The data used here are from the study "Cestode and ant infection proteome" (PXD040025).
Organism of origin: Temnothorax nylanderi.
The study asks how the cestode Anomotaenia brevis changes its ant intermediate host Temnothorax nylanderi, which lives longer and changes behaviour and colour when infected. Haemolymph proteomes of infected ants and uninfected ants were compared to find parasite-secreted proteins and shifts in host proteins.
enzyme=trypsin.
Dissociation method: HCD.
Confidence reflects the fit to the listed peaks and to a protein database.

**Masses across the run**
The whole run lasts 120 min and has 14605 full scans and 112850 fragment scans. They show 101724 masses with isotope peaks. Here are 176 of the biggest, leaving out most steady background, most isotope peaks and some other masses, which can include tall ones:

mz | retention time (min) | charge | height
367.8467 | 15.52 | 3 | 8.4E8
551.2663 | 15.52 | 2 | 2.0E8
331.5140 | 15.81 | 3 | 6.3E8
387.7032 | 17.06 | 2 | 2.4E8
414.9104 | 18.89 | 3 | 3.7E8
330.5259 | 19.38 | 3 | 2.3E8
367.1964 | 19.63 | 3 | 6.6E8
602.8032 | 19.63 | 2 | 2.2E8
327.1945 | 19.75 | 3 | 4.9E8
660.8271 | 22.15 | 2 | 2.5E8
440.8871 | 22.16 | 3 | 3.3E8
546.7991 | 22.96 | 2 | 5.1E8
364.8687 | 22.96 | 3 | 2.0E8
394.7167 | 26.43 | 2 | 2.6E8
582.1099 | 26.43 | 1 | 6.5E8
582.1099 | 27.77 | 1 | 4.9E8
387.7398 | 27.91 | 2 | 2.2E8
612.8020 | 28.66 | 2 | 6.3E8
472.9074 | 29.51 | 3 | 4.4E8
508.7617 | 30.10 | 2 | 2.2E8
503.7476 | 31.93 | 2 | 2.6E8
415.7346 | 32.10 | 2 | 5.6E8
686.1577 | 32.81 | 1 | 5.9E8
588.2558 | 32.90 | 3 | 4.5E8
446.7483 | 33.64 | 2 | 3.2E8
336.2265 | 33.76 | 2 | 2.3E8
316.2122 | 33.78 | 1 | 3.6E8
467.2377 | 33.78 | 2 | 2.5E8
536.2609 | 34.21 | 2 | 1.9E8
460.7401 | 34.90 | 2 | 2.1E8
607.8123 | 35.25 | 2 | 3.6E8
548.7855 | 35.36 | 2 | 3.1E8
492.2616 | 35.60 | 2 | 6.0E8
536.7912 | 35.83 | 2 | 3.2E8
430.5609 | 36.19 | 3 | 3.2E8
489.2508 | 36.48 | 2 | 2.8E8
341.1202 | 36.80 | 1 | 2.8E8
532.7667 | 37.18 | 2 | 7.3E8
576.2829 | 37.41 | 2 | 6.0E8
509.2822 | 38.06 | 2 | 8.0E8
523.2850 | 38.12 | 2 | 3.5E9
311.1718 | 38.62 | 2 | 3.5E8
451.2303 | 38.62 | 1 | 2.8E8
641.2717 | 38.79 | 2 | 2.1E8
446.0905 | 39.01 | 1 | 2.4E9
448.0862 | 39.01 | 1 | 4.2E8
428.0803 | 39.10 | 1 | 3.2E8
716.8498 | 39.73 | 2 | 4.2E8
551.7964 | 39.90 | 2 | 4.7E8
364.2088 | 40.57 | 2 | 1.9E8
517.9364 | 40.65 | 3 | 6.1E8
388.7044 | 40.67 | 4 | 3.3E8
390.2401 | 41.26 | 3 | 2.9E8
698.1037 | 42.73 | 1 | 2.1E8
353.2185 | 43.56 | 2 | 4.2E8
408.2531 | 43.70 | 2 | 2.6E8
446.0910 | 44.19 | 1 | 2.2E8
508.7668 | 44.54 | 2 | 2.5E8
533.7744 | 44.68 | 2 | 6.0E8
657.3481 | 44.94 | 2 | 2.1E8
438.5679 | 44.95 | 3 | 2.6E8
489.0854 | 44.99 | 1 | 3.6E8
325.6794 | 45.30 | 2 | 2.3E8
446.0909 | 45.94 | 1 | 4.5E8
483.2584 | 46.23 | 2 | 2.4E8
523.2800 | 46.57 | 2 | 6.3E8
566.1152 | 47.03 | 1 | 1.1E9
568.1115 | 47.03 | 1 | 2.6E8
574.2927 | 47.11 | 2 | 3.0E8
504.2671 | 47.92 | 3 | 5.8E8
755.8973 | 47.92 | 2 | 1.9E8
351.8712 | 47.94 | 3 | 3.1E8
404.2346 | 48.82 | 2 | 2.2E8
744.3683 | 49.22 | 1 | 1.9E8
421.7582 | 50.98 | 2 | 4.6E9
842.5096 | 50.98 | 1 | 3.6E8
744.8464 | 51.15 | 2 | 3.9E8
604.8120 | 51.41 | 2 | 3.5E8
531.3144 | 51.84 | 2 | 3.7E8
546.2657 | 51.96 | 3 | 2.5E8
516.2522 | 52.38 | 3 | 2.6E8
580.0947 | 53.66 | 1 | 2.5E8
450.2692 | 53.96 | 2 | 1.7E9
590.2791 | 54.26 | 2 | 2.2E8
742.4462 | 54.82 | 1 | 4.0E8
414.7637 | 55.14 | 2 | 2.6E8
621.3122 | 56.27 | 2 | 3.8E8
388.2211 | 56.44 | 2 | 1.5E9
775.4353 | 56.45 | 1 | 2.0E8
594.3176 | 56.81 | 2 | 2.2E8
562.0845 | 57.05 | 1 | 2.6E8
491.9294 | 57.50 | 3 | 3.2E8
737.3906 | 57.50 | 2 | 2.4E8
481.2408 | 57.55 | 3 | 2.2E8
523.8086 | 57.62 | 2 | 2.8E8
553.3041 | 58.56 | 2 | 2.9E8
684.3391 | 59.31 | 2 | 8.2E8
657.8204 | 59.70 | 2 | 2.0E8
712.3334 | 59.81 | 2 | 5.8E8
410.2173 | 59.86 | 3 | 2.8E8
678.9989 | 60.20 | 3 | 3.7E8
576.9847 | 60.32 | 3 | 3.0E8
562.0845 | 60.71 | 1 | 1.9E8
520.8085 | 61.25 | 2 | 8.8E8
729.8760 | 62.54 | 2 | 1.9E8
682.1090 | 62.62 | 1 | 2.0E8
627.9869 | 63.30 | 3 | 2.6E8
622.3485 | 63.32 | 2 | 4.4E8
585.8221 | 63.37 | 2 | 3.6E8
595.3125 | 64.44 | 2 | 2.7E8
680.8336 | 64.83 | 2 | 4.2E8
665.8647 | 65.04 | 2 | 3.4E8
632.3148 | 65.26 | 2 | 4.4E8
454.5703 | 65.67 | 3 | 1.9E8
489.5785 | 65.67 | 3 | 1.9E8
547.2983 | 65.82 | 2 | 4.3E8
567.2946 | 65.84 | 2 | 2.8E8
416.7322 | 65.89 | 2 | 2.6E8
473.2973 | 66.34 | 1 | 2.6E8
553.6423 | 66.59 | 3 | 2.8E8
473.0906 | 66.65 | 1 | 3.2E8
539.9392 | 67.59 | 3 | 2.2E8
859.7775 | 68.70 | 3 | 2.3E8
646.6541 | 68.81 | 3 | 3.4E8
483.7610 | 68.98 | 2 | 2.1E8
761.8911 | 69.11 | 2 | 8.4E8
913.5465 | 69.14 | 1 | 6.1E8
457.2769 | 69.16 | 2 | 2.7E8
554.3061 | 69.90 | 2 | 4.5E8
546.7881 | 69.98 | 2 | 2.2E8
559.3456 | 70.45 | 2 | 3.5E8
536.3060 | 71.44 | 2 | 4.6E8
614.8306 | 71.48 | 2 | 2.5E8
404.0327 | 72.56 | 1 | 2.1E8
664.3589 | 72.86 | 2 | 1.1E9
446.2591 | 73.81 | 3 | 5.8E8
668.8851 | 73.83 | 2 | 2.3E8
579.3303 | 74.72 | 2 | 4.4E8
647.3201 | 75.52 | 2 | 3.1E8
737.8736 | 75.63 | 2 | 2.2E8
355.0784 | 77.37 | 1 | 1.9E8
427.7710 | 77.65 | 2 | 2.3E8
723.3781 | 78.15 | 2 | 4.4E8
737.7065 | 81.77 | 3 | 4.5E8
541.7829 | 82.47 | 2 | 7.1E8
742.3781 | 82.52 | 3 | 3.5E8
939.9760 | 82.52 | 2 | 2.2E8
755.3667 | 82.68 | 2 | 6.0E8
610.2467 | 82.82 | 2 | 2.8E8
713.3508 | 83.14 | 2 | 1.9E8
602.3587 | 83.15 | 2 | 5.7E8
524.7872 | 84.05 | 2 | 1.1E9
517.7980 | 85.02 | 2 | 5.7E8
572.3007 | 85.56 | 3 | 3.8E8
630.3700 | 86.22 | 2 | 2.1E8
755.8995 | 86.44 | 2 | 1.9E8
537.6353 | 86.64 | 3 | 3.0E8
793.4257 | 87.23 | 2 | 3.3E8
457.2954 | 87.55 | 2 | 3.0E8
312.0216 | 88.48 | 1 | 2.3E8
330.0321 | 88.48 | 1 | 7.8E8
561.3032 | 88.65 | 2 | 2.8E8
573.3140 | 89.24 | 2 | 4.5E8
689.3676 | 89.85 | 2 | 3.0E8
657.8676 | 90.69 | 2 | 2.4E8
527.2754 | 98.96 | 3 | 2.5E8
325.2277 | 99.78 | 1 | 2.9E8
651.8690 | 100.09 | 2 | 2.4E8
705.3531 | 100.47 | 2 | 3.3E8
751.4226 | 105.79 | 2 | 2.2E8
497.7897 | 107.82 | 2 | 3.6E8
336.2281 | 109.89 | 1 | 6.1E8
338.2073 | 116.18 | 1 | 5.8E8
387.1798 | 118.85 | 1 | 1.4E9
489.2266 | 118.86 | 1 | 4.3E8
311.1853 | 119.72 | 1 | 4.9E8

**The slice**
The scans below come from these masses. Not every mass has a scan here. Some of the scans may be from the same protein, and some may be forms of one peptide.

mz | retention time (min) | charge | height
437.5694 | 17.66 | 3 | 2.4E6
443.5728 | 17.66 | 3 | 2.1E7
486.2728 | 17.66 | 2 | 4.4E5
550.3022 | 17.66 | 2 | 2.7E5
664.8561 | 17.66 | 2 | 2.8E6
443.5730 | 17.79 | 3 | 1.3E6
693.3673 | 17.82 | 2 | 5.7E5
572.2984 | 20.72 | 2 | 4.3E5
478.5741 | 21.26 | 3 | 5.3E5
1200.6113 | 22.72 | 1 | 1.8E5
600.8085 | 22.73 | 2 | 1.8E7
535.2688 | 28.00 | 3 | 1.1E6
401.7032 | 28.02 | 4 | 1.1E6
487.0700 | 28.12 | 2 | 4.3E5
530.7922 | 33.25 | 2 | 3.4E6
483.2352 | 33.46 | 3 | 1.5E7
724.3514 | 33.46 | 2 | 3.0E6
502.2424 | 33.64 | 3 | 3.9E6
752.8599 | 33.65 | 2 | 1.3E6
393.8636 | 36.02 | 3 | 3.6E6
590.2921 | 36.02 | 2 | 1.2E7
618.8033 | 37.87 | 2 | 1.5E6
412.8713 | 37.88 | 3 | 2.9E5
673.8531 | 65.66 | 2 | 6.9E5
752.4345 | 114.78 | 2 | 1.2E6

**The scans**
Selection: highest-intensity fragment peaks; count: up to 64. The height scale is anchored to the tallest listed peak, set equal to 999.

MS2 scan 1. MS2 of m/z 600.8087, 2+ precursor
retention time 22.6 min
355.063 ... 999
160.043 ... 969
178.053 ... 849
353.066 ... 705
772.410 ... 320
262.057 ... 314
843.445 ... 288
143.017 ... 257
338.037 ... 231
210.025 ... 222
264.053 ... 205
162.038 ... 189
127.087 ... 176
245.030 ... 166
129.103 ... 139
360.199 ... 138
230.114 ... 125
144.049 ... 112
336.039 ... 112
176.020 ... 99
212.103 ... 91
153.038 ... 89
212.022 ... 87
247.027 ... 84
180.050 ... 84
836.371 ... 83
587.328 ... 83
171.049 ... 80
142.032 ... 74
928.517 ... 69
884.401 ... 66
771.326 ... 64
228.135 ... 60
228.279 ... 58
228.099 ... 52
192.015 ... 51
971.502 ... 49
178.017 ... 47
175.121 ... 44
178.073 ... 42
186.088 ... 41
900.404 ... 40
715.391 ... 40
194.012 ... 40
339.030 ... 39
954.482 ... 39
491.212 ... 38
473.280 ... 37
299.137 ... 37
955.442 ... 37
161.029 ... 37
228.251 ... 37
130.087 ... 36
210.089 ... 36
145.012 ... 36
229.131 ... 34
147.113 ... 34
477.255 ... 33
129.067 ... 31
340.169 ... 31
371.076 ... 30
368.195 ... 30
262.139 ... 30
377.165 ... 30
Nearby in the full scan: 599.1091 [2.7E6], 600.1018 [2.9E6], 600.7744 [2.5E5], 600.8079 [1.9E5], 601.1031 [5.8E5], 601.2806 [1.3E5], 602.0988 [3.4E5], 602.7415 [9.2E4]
Labelled peaks: 175.121 y1 +R | 360.199 y4 +GAG | 473.280 y5 +I | 587.328 y6 +N | 715.391 y7 +Q | 772.410 y8 +G | 843.445 y9 +A | 971.502 y10 +Q | 129.067 b2 +GA | 230.114 b3 +T | 954.482 y10-NH3 | 212.103 b3-H2O
First choice: GATQAGQNIGAGR [90%]
Source protein: Calponin (DBV15_01745, A0A4V3SAY4, Temnothorax longispinosus)

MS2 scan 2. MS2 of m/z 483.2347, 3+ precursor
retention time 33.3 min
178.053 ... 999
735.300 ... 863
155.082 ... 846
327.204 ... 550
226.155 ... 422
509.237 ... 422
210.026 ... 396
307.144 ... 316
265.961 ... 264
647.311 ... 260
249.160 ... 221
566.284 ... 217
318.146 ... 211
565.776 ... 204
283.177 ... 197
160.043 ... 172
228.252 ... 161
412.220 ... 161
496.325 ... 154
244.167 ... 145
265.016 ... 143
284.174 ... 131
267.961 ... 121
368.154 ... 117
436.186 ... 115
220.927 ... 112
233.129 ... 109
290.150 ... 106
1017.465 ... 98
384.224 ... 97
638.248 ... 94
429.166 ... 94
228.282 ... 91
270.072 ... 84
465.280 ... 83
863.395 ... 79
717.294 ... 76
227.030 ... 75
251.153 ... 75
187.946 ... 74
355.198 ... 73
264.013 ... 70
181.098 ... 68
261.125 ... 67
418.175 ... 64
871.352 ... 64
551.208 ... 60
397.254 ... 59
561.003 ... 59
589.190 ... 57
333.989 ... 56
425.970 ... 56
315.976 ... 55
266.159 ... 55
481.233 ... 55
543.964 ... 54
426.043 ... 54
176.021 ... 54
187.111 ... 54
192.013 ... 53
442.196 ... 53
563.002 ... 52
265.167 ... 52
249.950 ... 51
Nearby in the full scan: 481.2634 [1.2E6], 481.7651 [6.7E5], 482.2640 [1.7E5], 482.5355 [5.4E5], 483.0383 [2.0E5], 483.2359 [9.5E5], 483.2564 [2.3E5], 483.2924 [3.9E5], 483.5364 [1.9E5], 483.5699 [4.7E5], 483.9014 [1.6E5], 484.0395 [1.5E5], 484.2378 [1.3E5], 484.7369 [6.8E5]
Labelled peaks: 307.144 y2 +C[Carbamidomethyl]K | 436.186 y3 +E | 551.208 y4 +D | 638.248 y5 +S | 735.300 y6 +P | 368.154 y6 2+ | 863.395 y7 +K | 1017.465 y9 +GP | 509.237 y9 2+ | 565.776 y10 2+ +L | 647.311 y11 2+ +Y | 155.082 b2 +GP | 318.146 b3 +Y | 418.175 y3-H2O | 717.294 y6-H2O | 290.150 a3 | 283.177 internal GPK | 589.190 internal PSDEC[Carbamidomethyl]
First choice: GPYLGPKPSDEC[Carbamidomethyl]K [99%]
Source protein: Calponin (DBV15_01745, A0A4V3SAY4, Temnothorax longispinosus)

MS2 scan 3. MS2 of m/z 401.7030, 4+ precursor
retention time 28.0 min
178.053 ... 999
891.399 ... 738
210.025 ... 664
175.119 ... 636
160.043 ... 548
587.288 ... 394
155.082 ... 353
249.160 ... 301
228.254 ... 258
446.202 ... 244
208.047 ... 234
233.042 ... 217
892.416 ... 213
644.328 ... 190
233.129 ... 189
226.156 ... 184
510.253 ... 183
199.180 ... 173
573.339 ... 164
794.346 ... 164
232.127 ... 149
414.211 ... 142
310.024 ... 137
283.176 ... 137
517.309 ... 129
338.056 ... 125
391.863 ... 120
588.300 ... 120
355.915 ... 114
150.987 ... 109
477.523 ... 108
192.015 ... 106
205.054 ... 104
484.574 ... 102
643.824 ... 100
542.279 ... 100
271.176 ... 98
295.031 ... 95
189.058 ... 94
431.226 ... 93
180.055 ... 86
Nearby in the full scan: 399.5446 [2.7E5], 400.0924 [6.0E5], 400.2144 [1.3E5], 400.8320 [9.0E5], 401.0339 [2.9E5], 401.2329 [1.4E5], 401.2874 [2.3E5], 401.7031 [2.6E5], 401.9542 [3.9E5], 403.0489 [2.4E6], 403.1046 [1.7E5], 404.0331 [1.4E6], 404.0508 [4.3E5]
Against scan 2, the neutral mass is about 156.10 Da heavier. Recurring here: scan 2's b2. Moved by the same mass, divided by the ion's charge: scan 2's y5 to 794.346 (y6 here), y6 to 891.399 (y7 here), y6 2+ to 446.202 (y7 2+ here), y9 2+ to 587.288 (y10 2+ here), y10 2+ to 643.824 (y11 2+ here).
Labelled peaks: 175.119 y1 +R | 232.127 y3 2+ +C[Carbamidomethyl]K | 794.346 y6 +SDE | 891.399 y7 +P | 446.202 y7 2+ | 510.253 y8 2+ +K | 587.288 y10 2+ +GP | 391.863 y10 3+ | 643.824 y11 2+ +L | 155.082 b2 +GP | 431.226 b4 +YL | 283.176 internal GPK
First choice: GPYLGPKPSDEC[Carbamidomethyl]KR [99%]
Source protein: Calponin (DBV15_01745, A0A4V3SAY4, Temnothorax longispinosus)

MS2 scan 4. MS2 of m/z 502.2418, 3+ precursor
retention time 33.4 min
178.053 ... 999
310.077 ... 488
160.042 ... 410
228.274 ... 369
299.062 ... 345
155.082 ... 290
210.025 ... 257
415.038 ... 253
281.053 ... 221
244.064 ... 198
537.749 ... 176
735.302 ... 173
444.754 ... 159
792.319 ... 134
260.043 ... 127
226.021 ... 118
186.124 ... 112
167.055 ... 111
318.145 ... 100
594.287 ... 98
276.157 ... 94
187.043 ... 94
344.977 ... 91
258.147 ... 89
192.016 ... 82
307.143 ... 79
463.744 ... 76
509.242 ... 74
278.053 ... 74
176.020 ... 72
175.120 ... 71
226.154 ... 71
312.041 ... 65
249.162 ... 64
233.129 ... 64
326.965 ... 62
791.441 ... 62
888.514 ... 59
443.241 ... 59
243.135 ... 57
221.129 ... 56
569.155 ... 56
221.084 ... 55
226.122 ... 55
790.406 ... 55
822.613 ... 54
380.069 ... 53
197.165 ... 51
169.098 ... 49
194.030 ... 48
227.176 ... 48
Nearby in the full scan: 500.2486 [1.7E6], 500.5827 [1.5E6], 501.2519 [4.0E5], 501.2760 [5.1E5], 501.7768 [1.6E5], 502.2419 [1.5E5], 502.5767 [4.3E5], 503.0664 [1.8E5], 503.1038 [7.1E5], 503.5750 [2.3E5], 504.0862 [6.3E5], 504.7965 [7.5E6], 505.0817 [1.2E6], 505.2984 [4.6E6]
Labelled peaks: 307.143 y2 +C[Carbamidomethyl]K | 792.319 y6 | 509.242 y8 2+ +PK | 537.749 y9 2+ +G | 594.287 y10 2+ +L | 155.082 b2 +GP | 318.145 b3 +Y
First choice: GPYLGPKPSDE[Carbamidomethyl]C[Carbamidomethyl]K [20%]; GPYLGPKPSD[Carbamidomethyl]EC[Carbamidomethyl]K [15%]; GPYLGPK[Carbamidomethyl]PSDEC[Carbamidomethyl]K [5%]
Positional isomers that this scan does not fully resolve.
Source protein: Calponin (DBV15_01745, A0A4V3SAY4, Temnothorax longispinosus), if the peptide is right

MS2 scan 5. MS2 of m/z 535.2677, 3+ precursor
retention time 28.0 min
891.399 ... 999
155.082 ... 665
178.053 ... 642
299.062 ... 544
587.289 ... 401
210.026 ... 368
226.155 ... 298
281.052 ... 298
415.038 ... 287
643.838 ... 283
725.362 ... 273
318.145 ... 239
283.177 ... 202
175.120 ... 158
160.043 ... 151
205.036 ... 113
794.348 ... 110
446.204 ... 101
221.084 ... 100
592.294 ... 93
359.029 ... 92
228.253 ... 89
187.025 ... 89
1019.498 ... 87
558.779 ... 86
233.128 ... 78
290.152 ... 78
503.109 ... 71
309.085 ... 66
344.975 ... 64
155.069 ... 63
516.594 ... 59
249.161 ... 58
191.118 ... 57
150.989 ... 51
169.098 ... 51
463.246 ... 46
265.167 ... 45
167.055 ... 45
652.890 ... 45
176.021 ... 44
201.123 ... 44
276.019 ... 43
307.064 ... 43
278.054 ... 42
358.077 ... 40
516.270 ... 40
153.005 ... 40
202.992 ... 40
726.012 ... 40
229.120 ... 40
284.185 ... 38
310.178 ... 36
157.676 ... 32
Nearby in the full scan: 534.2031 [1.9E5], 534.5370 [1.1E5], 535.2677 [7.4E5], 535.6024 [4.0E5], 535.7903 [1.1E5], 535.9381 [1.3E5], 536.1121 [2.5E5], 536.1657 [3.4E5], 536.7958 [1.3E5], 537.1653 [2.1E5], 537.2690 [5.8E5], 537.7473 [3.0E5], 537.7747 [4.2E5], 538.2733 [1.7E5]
Same neutral mass as scan 3, in a different charge state and at about the same time. The peaks in common include scan 3's b2, y1, y6, y7, y7 2+, y10 2+ and y11 2+.
Labelled peaks: 175.120 y1 +R | 463.246 y3 +C[Carbamidomethyl]K | 592.294 y4 +E | 794.348 y6 +SD | 891.399 y7 +P | 446.204 y7 2+ | 1019.498 y8 +K | 558.779 y9 2+ +P | 587.289 y10 2+ +G | 643.838 y11 2+ +L | 725.362 y12 2+ +Y | 155.082 b2 +GP | 318.145 b3 +Y | 290.152 a3 | 226.155 internal PK | 283.177 internal GPK
First choice: GPYLGPKPSDEC[Carbamidomethyl]KR [99%]
Source protein: Calponin (DBV15_01745, A0A4V3SAY4, Temnothorax longispinosus)

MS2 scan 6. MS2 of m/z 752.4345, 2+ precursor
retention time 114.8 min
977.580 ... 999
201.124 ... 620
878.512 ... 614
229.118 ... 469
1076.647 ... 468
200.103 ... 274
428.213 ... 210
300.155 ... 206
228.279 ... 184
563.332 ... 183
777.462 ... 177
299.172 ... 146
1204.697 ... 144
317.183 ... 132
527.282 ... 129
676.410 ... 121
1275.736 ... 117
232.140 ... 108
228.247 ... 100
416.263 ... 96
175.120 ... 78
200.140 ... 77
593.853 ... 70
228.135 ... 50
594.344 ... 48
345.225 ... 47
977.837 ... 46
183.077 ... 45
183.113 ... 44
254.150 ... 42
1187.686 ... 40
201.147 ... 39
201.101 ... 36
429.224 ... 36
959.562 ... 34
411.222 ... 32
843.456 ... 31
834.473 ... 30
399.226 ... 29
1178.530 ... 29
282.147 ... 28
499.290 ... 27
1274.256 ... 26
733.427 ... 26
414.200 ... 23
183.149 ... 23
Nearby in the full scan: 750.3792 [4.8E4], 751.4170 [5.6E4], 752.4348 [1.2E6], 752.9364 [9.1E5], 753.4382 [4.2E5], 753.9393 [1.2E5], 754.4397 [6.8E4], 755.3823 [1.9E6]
Labelled peaks: 175.120 y1 +R | 232.140 y2 +G | 345.225 y3 +L | 416.263 y4 +A | 563.332 y5 +F | 676.410 y6 +L | 777.462 y7 +T | 878.512 y8 +T | 977.580 y9 +V | 1076.647 y10 +V | 1204.697 y11 +Q | 1275.736 y12 +A | 229.118 b2 +DI | 300.155 b3 +A | 428.213 b4 +Q | 527.282 b5 +V | 959.562 y9-H2O | 1187.686 y11-NH3 | 593.853 y11-H2O 2+ | 594.344 y11-NH3 2+ | 282.147 b3-H2O | 201.124 a2 | 499.290 a5 | 200.103 internal AQ | 200.140 internal QV-CO | 228.135 internal QV | 299.172 internal AQV
First choice: DIAQVVTTLFALGR [99%]
Source protein: Calponin (DBV15_01745, A0A4V3SAY4, Temnothorax longispinosus)

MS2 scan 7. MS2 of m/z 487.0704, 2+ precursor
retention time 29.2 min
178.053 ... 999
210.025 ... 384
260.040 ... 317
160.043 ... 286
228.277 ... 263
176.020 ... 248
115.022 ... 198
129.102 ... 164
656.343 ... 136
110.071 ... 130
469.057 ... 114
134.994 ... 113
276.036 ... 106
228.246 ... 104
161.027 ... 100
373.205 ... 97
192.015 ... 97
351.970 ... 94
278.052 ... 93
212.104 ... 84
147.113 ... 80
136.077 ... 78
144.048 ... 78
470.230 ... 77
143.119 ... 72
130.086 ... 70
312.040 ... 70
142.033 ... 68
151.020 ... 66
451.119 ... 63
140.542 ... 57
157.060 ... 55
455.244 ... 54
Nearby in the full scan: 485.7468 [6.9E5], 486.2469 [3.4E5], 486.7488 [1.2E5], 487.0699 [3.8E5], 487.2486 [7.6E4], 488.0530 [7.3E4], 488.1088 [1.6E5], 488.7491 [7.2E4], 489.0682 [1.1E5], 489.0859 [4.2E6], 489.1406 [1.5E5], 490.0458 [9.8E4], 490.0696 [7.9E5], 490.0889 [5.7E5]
Labelled peaks: no ion series assigned
First choice: unidentified

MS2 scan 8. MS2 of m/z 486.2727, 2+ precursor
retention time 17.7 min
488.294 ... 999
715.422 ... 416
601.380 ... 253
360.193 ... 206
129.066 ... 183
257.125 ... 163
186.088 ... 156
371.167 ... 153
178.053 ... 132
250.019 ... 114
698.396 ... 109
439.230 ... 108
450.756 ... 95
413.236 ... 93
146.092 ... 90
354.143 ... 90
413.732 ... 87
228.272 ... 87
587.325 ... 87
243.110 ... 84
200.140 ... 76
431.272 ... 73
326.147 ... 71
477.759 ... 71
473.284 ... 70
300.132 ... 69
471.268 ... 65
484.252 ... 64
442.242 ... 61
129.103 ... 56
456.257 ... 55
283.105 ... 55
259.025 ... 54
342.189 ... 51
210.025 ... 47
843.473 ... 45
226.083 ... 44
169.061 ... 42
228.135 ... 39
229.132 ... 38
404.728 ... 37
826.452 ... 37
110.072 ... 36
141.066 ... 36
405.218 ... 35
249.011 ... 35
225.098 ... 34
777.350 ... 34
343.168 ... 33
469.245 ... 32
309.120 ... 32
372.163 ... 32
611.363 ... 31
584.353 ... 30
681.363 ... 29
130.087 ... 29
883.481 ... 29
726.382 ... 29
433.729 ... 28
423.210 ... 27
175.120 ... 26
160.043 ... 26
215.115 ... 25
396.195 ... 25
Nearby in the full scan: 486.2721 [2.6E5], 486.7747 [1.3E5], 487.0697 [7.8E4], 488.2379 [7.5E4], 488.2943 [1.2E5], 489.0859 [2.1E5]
Labelled peaks: 431.272 y4 | 488.294 y5 +G | 601.380 y6 +I | 715.422 y7 +N | 843.473 y8 +Q | 450.756 y9 2+ +G | 129.066 b2 +AG | 257.125 b3 +Q | 371.167 b4 +N | 484.252 b5 +I | 129.103 y1-H2O | 130.087 y1-NH3 | 471.268 y5-NH3 | 584.353 y6-NH3 | 698.396 y7-NH3 | 826.452 y8-NH3 | 413.732 y8-NH3 2+ | 883.481 y9-NH3 | 442.242 y9-NH3 2+ | 354.143 b4-NH3 | 229.132 a3 | 456.257 a5 | 477.759 precursor-NH3 2+ | 186.088 internal GQ | 200.140 internal NI-CO | 215.115 internal QN-CO | 228.135 internal NI | 243.110 internal QN | 300.132 internal GQN | 342.189 internal GAGR
First choice: AGQNIGAGRK [99%]
Source protein: Calponin (DBV15_01745, A0A4V3SAY4, Temnothorax longispinosus)

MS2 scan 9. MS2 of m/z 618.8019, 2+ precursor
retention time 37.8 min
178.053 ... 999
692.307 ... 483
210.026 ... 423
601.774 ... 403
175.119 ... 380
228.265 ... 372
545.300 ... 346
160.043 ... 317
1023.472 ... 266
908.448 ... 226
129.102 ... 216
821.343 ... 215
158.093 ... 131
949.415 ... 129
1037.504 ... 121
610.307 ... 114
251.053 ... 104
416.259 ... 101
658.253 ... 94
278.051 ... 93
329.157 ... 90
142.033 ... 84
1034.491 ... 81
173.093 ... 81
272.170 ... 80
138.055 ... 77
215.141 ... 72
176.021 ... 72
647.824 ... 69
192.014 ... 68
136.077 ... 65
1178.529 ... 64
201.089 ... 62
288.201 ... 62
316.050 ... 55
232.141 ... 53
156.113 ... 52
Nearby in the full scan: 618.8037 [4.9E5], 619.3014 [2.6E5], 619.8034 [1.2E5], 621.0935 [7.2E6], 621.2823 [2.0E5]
Labelled peaks: 175.119 y1 +R | 288.201 y2 +L | 416.259 y3 +Q | 545.300 y4 +E | 908.448 y7 +FSE | 1023.472 y8 +D | 329.157 b2 +[Carbamidomethyl]-RD | 692.307 b5 +FSE | 821.343 b6 +E | 949.415 b7 +Q | 158.093 y1-NH3
First choice: [Carbamidomethyl]-RDFSEEQLR [85%]
Source protein: Calponin (DBV15_01745, A0A4V3SAY4, Temnothorax longispinosus)

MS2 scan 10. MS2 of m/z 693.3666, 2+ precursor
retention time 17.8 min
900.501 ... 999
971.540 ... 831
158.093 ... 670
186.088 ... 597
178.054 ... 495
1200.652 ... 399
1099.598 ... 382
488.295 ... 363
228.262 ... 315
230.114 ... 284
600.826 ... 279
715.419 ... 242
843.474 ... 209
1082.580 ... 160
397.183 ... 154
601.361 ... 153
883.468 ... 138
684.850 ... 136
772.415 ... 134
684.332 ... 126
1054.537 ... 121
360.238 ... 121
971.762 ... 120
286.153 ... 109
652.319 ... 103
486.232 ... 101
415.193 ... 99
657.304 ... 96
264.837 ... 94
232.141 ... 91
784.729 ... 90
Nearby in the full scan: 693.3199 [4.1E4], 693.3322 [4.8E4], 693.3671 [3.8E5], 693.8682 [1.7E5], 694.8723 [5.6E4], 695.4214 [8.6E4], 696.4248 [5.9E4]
Relative to scan 8, the neutral mass is about 414.19 Da heavier. Recurring here: scan 8's y5, y7 and y8.
Labelled peaks: 360.238 y3 +GRK | 488.295 y5 +GA | 715.419 y7 +NI | 843.474 y8 +Q | 900.501 y9 +G | 971.540 y10 +A | 1099.598 y11 +Q | 1200.652 y12 +T | 600.826 y12 2+ | 186.088 b2 +[Carbamidomethyl]-GA | 415.193 b4 +TQ | 486.232 b5 +A | 883.468 y9-NH3 | 1082.580 y11-NH3 | 397.183 b4-H2O | 158.093 a2 | 684.850 precursor-NH3 2+ | 230.114 internal TQ
First choice: [Carbamidomethyl]-GATQAGQNIGAGRK [70%]
Source protein: Calponin (DBV15_01745, A0A4V3SAY4, Temnothorax longispinosus), if the peptide is right

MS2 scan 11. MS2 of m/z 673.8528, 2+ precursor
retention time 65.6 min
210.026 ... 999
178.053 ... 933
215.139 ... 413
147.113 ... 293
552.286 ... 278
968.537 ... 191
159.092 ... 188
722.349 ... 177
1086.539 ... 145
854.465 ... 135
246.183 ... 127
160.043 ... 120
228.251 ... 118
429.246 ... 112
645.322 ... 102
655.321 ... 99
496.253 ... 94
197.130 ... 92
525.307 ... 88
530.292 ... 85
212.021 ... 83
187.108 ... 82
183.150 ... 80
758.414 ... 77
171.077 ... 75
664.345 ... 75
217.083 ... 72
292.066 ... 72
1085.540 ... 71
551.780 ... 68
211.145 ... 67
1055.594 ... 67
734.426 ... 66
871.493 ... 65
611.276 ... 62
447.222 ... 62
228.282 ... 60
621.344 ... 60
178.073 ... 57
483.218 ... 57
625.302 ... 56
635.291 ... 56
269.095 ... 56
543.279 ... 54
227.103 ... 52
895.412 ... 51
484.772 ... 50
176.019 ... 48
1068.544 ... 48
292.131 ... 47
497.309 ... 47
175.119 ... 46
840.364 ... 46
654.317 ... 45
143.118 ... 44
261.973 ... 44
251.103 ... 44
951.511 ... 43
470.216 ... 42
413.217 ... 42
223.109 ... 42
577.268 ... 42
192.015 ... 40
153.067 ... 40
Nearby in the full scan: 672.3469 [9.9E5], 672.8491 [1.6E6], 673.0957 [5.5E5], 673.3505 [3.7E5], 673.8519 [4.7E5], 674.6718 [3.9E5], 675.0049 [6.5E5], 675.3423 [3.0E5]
Labelled peaks: 147.113 y1 +K | 429.246 y4 +PNA | 530.292 y5 +T | 645.322 y6 +D | 758.414 y7 +L | 871.493 y8 +L | 968.537 y9 +P | 484.772 y9 2+ | 1055.594 y10 +S | 292.131 b3 +GAY | 854.465 y8-NH3 | 951.511 y9-NH3
First choice: GAYSPLLDTPNAK [99%]
Source protein: Inosine-uridine preferring nucleoside hydrolase-like (LOC112451822, A0A6J1PD94, Temnothorax curvispinosus)

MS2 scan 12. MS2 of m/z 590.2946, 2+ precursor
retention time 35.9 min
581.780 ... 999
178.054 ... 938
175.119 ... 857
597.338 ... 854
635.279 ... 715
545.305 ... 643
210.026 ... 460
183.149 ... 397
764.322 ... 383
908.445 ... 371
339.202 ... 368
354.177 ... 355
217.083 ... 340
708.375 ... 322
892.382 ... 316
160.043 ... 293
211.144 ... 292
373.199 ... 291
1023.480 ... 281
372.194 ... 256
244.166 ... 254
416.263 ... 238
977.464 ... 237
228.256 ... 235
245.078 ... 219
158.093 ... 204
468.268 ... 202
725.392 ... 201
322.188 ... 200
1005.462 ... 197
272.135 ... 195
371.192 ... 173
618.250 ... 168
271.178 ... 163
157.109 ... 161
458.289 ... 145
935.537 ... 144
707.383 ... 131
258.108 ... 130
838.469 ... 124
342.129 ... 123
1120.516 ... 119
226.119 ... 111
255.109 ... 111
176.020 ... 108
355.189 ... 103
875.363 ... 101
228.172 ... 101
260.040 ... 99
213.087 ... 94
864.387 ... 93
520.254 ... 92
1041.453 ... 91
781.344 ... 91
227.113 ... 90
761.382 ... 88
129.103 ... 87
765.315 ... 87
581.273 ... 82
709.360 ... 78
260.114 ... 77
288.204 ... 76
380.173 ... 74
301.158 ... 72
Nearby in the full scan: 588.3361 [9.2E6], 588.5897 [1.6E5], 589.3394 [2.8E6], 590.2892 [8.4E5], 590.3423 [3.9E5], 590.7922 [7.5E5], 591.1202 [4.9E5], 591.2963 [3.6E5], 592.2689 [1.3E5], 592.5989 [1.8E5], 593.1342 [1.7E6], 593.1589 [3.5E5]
Compared with scan 9, the neutral mass is about 57.01 Da lighter. The peaks in common include that scan's y1, y2, y3, y4, y7 and y8. Moved by the same mass: that scan's b2 to 272.135, b5 to 635.279, b6 to 764.322, b7 to 892.382.
Labelled peaks: 175.119 y1 +R | 288.204 y2 +L | 416.263 y3 +Q | 545.305 y4 +E | 761.382 y6 +SE | 908.445 y7 +F | 1023.480 y8 +D | 272.135 b2 +RD | 635.279 b5 +FSE | 764.322 b6 +E | 892.382 b7 +Q | 1005.462 b8 +L | 157.109 y1-H2O | 158.093 y1-NH3 | 271.178 y2-NH3 | 372.194 y6-H2O 2+ | 255.109 b2-NH3 | 618.250 b5-NH3 | 875.363 b7-NH3 | 864.387 a7 | 977.464 a8 | 581.780 precursor-NH3 2+ | 217.083 internal SE | 258.108 internal EQ | 371.192 internal EQL
First choice: RDFSEEQLR [99%]
Source protein: Calponin (DBV15_01745, A0A4V3SAY4, Temnothorax longispinosus)

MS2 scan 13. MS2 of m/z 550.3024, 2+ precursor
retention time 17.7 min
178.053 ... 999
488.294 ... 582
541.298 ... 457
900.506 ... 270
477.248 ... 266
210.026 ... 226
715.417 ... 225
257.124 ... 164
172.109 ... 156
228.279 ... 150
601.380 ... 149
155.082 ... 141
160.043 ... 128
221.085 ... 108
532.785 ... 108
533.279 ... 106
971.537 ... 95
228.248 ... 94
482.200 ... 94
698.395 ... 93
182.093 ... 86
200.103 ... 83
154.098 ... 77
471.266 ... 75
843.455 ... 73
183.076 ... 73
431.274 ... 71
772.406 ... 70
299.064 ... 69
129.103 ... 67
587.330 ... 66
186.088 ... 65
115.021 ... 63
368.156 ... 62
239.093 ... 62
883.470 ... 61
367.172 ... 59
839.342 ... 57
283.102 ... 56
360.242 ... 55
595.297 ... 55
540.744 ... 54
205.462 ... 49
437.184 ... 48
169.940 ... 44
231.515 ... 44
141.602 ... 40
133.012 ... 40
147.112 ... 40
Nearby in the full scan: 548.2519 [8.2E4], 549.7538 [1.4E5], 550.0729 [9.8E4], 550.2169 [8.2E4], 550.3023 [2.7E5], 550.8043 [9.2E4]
Compared with scan 8, this peptide measures about 128.06 Da heavier. The two peak together, so the shorter may have broken off the longer in the ion source. Recurring here: scan 8's y4, y5, y6 and y7. Shifted by that mass: that scan's b2 to 257.124 (b3 here), y8 to 971.537 (y10 here).
Labelled peaks: 147.112 y1 +K | 360.242 y3 +GR | 431.274 y4 +A | 488.294 y5 +G | 601.380 y6 +I | 715.417 y7 +N | 900.506 y9 +GQ | 971.537 y10 +A | 200.103 b2 +QA | 257.124 b3 +G | 477.248 b10 2+ | 129.103 y1-H2O | 471.266 y5-NH3 | 698.395 y7-NH3 | 883.470 y9-NH3 | 182.093 b2-H2O | 183.076 b2-NH3 | 367.172 b4-H2O | 368.156 b4-NH3 | 482.200 b5-NH3 | 172.109 a2 | 541.298 precursor-H2O 2+ | 186.088 internal GQ
First choice: QAGQNIGAGRK [99%]
Source protein: Calponin (DBV15_01745, A0A4V3SAY4, Temnothorax longispinosus)

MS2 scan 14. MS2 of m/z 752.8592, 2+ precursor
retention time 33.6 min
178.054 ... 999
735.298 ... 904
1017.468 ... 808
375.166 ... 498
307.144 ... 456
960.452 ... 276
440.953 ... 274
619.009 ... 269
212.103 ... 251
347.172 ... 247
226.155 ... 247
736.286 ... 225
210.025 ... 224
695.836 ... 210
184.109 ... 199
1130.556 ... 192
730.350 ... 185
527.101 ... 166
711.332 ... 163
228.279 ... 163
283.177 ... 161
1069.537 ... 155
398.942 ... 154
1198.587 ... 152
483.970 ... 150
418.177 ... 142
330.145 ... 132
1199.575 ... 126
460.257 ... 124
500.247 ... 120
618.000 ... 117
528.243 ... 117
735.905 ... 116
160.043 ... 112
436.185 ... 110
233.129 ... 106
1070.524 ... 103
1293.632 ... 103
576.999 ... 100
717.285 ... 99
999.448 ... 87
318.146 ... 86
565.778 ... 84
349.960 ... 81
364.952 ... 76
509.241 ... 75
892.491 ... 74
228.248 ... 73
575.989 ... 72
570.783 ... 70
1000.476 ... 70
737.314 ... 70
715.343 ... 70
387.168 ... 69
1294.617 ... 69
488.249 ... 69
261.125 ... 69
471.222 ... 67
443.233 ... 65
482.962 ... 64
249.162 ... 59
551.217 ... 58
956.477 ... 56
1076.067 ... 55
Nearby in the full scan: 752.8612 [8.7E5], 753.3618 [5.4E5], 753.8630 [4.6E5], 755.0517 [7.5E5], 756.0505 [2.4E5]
Compared with scan 2, this peptide measures about 57.02 Da heavier. Recurring here: scan 2's y2, y3, y4, y6, y9, y9 2+ and y10 2+. Shifted by that mass: scan 2's b2 to 212.103, b3 to 375.166.
Labelled peaks: 307.144 y2 +C[Carbamidomethyl]K | 436.185 y3 +E | 551.217 y4 +D | 735.298 y6 +PS | 960.452 y8 +PK | 1017.468 y9 +G | 509.241 y9 2+ | 1130.556 y10 +L | 565.778 y10 2+ | 1293.632 y11 +Y | 695.836 y12 2+ +P | 212.103 b2 +[Carbamidomethyl]-GP | 375.166 b3 +Y | 488.249 b4 +L | 1069.537 b10 | 1198.587 b11 +E | 418.177 y3-H2O | 717.285 y6-H2O | 999.448 y9-H2O | 184.109 a2 | 347.172 a3 | 460.257 a4 | 226.155 internal PK | 233.129 internal PY-CO | 261.125 internal PY | 283.177 internal GPK
First choice: [Carbamidomethyl]-GPYLGPKPSDEC[Carbamidomethyl]K [85%]
Source protein: Calponin (DBV15_01745, A0A4V3SAY4, Temnothorax longispinosus)

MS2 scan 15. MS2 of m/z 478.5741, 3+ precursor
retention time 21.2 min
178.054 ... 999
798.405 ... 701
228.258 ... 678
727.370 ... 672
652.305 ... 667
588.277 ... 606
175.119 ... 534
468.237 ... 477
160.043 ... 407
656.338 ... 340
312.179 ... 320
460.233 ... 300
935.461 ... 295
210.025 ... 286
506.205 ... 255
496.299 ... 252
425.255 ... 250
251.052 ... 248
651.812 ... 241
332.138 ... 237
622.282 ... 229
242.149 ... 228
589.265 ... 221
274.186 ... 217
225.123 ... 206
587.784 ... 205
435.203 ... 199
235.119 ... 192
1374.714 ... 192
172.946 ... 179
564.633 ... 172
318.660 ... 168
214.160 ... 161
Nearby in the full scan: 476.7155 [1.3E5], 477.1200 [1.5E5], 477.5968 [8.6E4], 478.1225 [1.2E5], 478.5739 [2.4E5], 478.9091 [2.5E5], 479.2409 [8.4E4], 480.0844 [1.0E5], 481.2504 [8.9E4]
Labelled peaks: 175.119 y1 +R | 312.179 y2 +H | 496.299 y4 +AL | 656.338 y5 +C[Carbamidomethyl] | 727.370 y6 +A | 798.405 y7 +A | 935.461 y8 +H | 468.237 y8 2+ | 242.149 b2 +LQ | 318.660 b5 2+ +QEH | 587.784 y10-H2O 2+ | 588.277 y10-NH3 2+ | 651.812 y11-H2O 2+ | 652.305 y11-NH3 2+ | 225.123 b2-NH3
First choice: LQQEHAAC[Carbamidomethyl]ALHR [99%]
Source protein: Inosine-uridine preferring nucleoside hydrolase-like (LOC112451822, A0A6J1PD94, Temnothorax curvispinosus)

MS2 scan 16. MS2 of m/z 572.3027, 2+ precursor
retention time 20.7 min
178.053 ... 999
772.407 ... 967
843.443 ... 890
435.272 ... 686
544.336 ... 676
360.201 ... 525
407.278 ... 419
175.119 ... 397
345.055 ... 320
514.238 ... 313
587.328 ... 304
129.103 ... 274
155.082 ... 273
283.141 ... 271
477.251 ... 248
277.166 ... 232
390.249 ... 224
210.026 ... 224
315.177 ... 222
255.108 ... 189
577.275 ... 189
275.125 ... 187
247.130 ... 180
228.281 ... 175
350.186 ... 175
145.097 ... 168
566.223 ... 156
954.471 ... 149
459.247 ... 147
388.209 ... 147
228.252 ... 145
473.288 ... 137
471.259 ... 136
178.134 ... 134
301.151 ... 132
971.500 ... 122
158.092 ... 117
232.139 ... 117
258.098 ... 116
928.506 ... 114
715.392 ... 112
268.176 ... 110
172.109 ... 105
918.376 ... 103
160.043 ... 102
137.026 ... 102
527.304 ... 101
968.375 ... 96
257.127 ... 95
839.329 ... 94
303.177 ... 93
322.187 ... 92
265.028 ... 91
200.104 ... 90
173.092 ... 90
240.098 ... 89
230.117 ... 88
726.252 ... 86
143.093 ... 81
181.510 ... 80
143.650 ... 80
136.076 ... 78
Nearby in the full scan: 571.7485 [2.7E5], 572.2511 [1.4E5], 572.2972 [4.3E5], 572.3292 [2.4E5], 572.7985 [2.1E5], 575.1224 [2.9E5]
Relative to scan 1, the neutral mass is about 57.01 Da lighter. Shared peaks include scan 1's y1, y4, y5, y6, y7, y8, y9 and y10.
Labelled peaks: 175.119 y1 +R | 232.139 y2 +G | 303.177 y3 +A | 360.201 y4 +G | 473.288 y5 +I | 587.328 y6 +N | 715.392 y7 +Q | 772.407 y8 +G | 843.443 y9 +A | 971.500 y10 +Q | 173.092 b2 +AT | 301.151 b3 +Q | 158.092 y1-NH3 | 954.471 y10-NH3 | 155.082 b2-H2O | 283.141 b3-H2O | 145.097 a2 | 257.127 internal QAG
First choice: ATQAGQNIGAGR [90%]
Source protein: Calponin (DBV15_01745, A0A4V3SAY4, Temnothorax longispinosus)

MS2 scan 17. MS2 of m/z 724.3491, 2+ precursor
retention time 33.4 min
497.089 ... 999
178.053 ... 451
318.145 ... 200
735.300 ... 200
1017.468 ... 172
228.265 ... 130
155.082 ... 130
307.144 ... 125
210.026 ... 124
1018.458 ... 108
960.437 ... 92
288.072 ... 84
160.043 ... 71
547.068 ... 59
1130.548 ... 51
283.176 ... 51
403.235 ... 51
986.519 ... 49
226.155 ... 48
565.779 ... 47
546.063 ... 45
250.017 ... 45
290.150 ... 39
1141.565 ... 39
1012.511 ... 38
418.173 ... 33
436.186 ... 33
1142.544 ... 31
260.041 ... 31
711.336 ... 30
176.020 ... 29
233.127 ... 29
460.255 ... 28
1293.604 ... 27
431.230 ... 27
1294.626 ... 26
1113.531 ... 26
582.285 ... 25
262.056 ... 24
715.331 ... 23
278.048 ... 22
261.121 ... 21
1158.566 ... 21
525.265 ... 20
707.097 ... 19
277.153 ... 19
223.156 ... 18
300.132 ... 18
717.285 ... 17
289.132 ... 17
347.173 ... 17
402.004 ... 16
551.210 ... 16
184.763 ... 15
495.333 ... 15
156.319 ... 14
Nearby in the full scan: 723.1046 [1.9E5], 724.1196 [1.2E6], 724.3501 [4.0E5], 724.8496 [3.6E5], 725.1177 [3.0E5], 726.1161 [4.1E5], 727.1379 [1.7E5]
Same neutral mass as scan 2, in a different charge state and at about the same time. The peaks in common include scan 2's b2, b3, y2, y3, y4, y6, y9 and y10 2+.
Labelled peaks: 307.144 y2 +C[Carbamidomethyl]K | 436.186 y3 +E | 551.210 y4 +D | 735.300 y6 +PS | 960.437 y8 +PK | 1017.468 y9 +G | 1130.548 y10 +L | 565.779 y10 2+ | 1293.604 y11 +Y | 155.082 b2 +GP | 318.145 b3 +Y | 431.230 b4 +L | 1012.511 b10 | 1141.565 b11 +E | 289.132 y2-H2O | 418.173 y3-H2O | 717.285 y6-H2O | 1113.531 y10-NH3 | 300.132 b3-H2O | 290.150 a3 | 403.235 a4 | 283.176 internal GPK | 525.265 internal PKPSD
First choice: GPYLGPKPSDEC[Carbamidomethyl]K [99%]
Source protein: Calponin (DBV15_01745, A0A4V3SAY4, Temnothorax longispinosus)

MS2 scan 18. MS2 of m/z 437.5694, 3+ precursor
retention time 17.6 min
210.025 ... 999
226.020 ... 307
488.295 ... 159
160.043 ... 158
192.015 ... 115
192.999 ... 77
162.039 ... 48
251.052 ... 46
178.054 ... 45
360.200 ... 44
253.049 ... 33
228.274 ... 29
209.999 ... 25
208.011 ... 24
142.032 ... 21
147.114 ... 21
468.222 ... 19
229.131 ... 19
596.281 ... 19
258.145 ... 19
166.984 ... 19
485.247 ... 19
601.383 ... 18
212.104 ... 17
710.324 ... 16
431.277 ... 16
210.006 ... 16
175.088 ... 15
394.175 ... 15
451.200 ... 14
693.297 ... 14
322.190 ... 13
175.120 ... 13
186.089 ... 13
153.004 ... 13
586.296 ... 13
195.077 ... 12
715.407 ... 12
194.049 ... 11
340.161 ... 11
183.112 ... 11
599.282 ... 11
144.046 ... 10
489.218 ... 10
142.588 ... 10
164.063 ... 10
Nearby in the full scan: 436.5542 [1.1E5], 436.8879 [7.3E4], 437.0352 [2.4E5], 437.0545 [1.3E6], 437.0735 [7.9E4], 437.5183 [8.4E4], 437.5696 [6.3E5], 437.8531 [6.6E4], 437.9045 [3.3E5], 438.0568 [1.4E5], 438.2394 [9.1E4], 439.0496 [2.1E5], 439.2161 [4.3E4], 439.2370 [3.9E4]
Labelled peaks: 147.114 y1 +K | 431.277 y4 +AGR | 488.295 y5 +G | 601.383 y6 +I | 212.104 b3 +GAT[Dehydrated] | 340.161 b4 +Q | 468.222 b6 +AG | 596.281 b7 +Q | 710.324 b8 +N | 394.175 b5-NH3 | 451.200 b6-NH3 | 693.297 b8-NH3
First choice: GAT[Dehydrated]QAGQNIGAGRK [35%]
Source protein: Calponin (DBV15_01745, A0A4V3SAY4, Temnothorax longispinosus), if the peptide is right

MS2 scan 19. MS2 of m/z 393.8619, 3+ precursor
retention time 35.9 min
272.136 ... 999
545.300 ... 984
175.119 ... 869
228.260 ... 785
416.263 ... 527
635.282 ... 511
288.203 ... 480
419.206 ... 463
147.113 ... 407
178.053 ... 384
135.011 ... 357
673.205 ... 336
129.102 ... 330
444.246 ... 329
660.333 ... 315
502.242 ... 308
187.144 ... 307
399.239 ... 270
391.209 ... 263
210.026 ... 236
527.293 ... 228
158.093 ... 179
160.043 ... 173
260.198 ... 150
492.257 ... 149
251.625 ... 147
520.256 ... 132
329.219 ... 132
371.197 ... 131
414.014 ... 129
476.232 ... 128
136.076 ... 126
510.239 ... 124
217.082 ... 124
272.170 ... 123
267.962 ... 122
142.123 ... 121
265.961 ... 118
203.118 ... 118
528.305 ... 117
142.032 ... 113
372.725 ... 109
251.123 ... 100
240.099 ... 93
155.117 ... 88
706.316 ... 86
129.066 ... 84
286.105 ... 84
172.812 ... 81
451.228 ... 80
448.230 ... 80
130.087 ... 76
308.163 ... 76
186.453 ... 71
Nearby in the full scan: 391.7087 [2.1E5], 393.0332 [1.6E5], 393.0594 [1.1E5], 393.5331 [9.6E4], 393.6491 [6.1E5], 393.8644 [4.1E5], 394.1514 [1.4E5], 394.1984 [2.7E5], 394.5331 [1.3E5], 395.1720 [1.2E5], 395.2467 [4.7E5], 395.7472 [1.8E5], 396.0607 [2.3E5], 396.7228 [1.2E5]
Same neutral mass as scan 12, at another charge and at about the same time. Shared peaks include scan 12's b2, b5, y1, y2, y3 and y4.
Labelled peaks: 175.119 y1 +R | 288.203 y2 +L | 416.263 y3 +Q | 545.300 y4 +E | 272.136 b2 +RD | 419.206 b3 +F | 635.282 b5 +SE | 158.093 y1-NH3 | 399.239 y3-NH3 | 527.293 y4-H2O | 391.209 a3 | 217.082 internal SE
First choice: RDFSEEQLR [90%]
Source protein: Calponin (DBV15_01745, A0A4V3SAY4, Temnothorax longispinosus)

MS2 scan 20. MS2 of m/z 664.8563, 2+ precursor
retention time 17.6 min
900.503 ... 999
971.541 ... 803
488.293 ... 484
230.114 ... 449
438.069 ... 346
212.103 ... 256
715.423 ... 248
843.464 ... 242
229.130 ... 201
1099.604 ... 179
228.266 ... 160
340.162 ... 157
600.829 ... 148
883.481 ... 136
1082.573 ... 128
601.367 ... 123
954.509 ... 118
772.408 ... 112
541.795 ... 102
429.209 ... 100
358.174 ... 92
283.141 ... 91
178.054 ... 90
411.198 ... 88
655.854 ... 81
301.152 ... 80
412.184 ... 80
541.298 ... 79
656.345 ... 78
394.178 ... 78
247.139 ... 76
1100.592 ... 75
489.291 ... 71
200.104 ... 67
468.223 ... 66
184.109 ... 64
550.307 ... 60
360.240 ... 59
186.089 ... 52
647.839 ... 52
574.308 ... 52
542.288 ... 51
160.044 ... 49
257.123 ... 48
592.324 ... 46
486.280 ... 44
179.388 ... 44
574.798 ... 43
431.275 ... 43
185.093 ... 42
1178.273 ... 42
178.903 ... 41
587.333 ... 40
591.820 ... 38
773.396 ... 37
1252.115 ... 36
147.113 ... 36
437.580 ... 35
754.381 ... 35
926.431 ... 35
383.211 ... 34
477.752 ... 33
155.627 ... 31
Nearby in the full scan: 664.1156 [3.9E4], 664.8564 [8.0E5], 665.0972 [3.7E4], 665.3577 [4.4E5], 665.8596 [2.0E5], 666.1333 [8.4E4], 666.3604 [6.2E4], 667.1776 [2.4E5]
Compared with scan 1, the neutral mass is about 128.10 Da heavier. Recurring here: that scan's b3. Shifted by that mass: scan 1's y4 to 488.293 (y5 here), y5 to 601.367 (y6 here), y6 to 715.423 (y7 here), y8 to 900.503 (y9 here), y9 to 971.541 (y10 here).
Labelled peaks: 147.113 y1 +K | 360.240 y3 +GR | 431.275 y4 +A | 488.293 y5 +G | 601.367 y6 +I | 715.423 y7 +N | 843.464 y8 +Q | 900.503 y9 +G | 971.541 y10 +A | 486.280 y10 2+ | 1099.604 y11 +Q | 550.307 y11 2+ | 600.829 y12 2+ +T | 230.114 b3 +GAT | 358.174 b4 +Q | 429.209 b5 +A | 883.481 y9-NH3 | 954.509 y10-NH3 | 477.752 y10-NH3 2+ | 1082.573 y11-NH3 | 541.795 y11-NH3 2+ | 591.820 y12-H2O 2+ | 212.103 b3-H2O | 340.162 b4-H2O | 411.198 b5-H2O | 412.184 b5-NH3 | 468.223 b6-H2O | 655.854 precursor-H2O 2+ | 656.345 precursor-NH3 2+ | 186.089 internal GQ | 200.104 internal QA | 257.123 internal QAG | 283.141 internal ATQ-H2O | 301.152 internal ATQ | 592.324 y12-H2O 2+ M+1
First choice: GATQAGQNIGAGRK [99%]
Source protein: Calponin (DBV15_01745, A0A4V3SAY4, Temnothorax longispinosus)

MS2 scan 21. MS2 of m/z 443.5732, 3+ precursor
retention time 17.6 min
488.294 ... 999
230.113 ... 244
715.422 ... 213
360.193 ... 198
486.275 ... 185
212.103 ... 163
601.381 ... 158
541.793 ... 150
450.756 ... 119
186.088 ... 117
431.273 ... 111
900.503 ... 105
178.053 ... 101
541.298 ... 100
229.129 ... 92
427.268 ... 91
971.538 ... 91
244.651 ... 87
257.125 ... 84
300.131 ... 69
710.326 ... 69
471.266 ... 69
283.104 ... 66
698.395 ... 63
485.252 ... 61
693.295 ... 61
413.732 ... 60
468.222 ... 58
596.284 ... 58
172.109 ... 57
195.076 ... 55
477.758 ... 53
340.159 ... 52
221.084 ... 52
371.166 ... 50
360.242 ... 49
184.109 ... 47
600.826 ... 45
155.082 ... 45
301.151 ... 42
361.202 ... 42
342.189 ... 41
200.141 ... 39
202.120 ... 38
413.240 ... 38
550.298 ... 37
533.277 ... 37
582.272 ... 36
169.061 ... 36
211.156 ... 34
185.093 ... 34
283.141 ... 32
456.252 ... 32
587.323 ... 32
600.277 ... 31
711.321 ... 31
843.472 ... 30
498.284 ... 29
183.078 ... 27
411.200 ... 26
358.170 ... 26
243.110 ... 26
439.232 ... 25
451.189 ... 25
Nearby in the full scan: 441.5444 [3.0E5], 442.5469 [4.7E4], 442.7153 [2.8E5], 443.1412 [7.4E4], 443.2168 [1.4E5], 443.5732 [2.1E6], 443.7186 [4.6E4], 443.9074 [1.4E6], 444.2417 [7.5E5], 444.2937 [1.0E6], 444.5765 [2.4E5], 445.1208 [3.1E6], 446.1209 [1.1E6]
The same neutral mass as scan 20, at another charge and at about the same time. The peaks in common include scan 20's y6, y7, y8, y9, y10, y10 2+, y11 2+ and y12 2+.
Labelled peaks: 431.273 y4 | 488.294 y5 +G | 244.651 y5 2+ | 601.381 y6 +I | 715.422 y7 +N | 843.472 y8 +Q | 900.503 y9 +G | 450.756 y9 2+ | 971.538 y10 +A | 486.275 y10 2+ | 550.298 y11 2+ +Q | 600.826 y12 2+ +T | 230.113 b3 +GAT | 358.170 b4 +Q | 172.109 y3-NH3 2+ | 471.266 y5-NH3 | 698.395 y7-NH3 | 413.732 y8-NH3 2+ | 477.758 y10-NH3 2+ | 541.793 y11-NH3 2+ | 212.103 b3-H2O | 340.159 b4-H2O | 411.200 b5-H2O | 468.222 b6-H2O | 596.284 b7-H2O | 710.326 b8-H2O | 202.120 a3 | 186.088 internal GQ | 243.110 internal QN | 257.125 internal QAG | 283.141 internal ATQ-H2O | 300.131 internal GQN | 301.151 internal ATQ | 342.189 internal GAGR | 371.166 internal AGQN
First choice: GATQAGQNIGAGRK [99%]
Source protein: Calponin (DBV15_01745, A0A4V3SAY4, Temnothorax longispinosus)

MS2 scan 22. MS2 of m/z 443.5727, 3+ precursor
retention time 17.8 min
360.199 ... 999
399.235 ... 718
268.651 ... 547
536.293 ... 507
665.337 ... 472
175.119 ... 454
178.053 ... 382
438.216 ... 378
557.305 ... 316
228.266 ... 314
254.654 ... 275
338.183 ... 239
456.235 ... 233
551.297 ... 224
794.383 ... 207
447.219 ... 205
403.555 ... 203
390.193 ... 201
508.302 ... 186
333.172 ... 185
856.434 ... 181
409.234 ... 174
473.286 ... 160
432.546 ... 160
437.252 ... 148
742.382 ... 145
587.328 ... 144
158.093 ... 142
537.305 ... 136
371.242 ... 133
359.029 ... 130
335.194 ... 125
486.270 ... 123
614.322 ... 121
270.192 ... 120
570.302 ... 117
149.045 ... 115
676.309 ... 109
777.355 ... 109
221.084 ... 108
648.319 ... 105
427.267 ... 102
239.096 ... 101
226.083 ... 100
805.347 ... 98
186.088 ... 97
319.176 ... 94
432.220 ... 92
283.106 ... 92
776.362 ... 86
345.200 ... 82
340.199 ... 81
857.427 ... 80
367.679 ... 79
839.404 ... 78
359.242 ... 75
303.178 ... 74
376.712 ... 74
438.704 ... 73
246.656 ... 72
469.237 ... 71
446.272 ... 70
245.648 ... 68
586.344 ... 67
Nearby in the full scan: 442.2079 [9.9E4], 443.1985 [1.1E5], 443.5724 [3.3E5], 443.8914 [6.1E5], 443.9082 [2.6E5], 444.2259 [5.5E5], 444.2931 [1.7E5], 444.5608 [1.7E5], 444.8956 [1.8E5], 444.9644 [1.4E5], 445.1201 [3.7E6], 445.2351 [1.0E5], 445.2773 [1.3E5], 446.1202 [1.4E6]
Relative to scan 1, the neutral mass is about 128.09 Da heavier. The peaks in common include that scan's y1, y4, y5 and y6.
Labelled peaks: 175.119 y1 +R | 303.178 y3 +AG | 360.199 y4 +G | 473.286 y5 +I | 587.328 y6 +N | 486.270 b5 | 557.305 b6 +A | 614.322 b7 +G | 742.382 b8 +Q | 856.434 b9 +N | 158.093 y1-NH3 | 570.302 y6-NH3 | 340.199 b4-H2O | 469.237 b5-NH3 | 839.404 b9-NH3 | 186.088 internal GAG
First choice: KGATQAGQNIGAGR [99%]
Source protein: Calponin (DBV15_01745, A0A4V3SAY4, Temnothorax longispinosus)

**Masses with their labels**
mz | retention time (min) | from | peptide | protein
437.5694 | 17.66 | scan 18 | GAT[Dehydrated]QAGQNIGAGRK (only a guess) | Calponin (A0A4V3SAY4), if the peptide is right
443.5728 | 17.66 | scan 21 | GATQAGQNIGAGRK | Calponin (A0A4V3SAY4)
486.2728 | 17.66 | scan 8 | AGQNIGAGRK | Calponin (A0A4V3SAY4)
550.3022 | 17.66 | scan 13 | QAGQNIGAGRK | Calponin (A0A4V3SAY4)
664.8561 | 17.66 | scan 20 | GATQAGQNIGAGRK | Calponin (A0A4V3SAY4)
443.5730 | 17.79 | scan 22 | KGATQAGQNIGAGR | Calponin (A0A4V3SAY4)
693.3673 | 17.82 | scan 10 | [Carbamidomethyl]-GATQAGQNIGAGRK (uncertain) | Calponin (A0A4V3SAY4), if the peptide is right
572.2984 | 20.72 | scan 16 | ATQAGQNIGAGR | Calponin (A0A4V3SAY4)
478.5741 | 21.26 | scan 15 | LQQEHAAC[Carbamidomethyl]ALHR | Inosine-uridine preferring nucleoside hydrolase-like (A0A6J1PD94)
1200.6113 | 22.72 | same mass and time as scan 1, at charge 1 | GATQAGQNIGAGR | Calponin (A0A4V3SAY4)
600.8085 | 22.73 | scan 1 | GATQAGQNIGAGR | Calponin (A0A4V3SAY4)
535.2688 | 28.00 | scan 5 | GPYLGPKPSDEC[Carbamidomethyl]KR | Calponin (A0A4V3SAY4)
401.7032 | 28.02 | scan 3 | GPYLGPKPSDEC[Carbamidomethyl]KR | Calponin (A0A4V3SAY4)
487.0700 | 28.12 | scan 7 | unassigned | -
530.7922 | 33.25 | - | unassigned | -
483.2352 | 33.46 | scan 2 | GPYLGPKPSDEC[Carbamidomethyl]K | Calponin (A0A4V3SAY4)
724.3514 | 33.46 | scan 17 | GPYLGPKPSDEC[Carbamidomethyl]K | Calponin (A0A4V3SAY4)
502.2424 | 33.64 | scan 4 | GPYLGPKPSDE[Carbamidomethyl]C[Carbamidomethyl]K (only a guess) | Calponin (A0A4V3SAY4), if the peptide is right
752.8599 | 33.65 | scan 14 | [Carbamidomethyl]-GPYLGPKPSDEC[Carbamidomethyl]K | Calponin (A0A4V3SAY4)
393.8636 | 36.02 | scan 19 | RDFSEEQLR | Calponin (A0A4V3SAY4)
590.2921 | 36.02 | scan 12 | RDFSEEQLR | Calponin (A0A4V3SAY4)
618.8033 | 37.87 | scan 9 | [Carbamidomethyl]-RDFSEEQLR | Calponin (A0A4V3SAY4)
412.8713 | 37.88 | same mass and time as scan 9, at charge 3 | [Carbamidomethyl]-RDFSEEQLR | Calponin (A0A4V3SAY4)
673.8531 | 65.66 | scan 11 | GAYSPLLDTPNAK | Inosine-uridine preferring nucleoside hydrolase-like (A0A6J1PD94)
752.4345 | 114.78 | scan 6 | DIAQVVTTLFALGR | Calponin (A0A4V3SAY4)

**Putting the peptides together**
- Scans 1, 2, 3, 5, 6, 8, 9, 12, 13, 14, 16, 17, 19, 20, 21 and 22: 10 peptides of Calponin (DBV15_01745, A0A4V3SAY4, Temnothorax longispinosus). These scans cover residues 163-176, 208-229 and 243-257 of its 262 residues. Scans 4, 10 and 18 may belong here too.
- Scans 11 and 15: 2 peptides of Inosine-uridine preferring nucleoside hydrolase-like (LOC112451822, A0A6J1PD94, Temnothorax curvispinosus). These scans cover residues 84-96 and 122-133 of its 334 residues.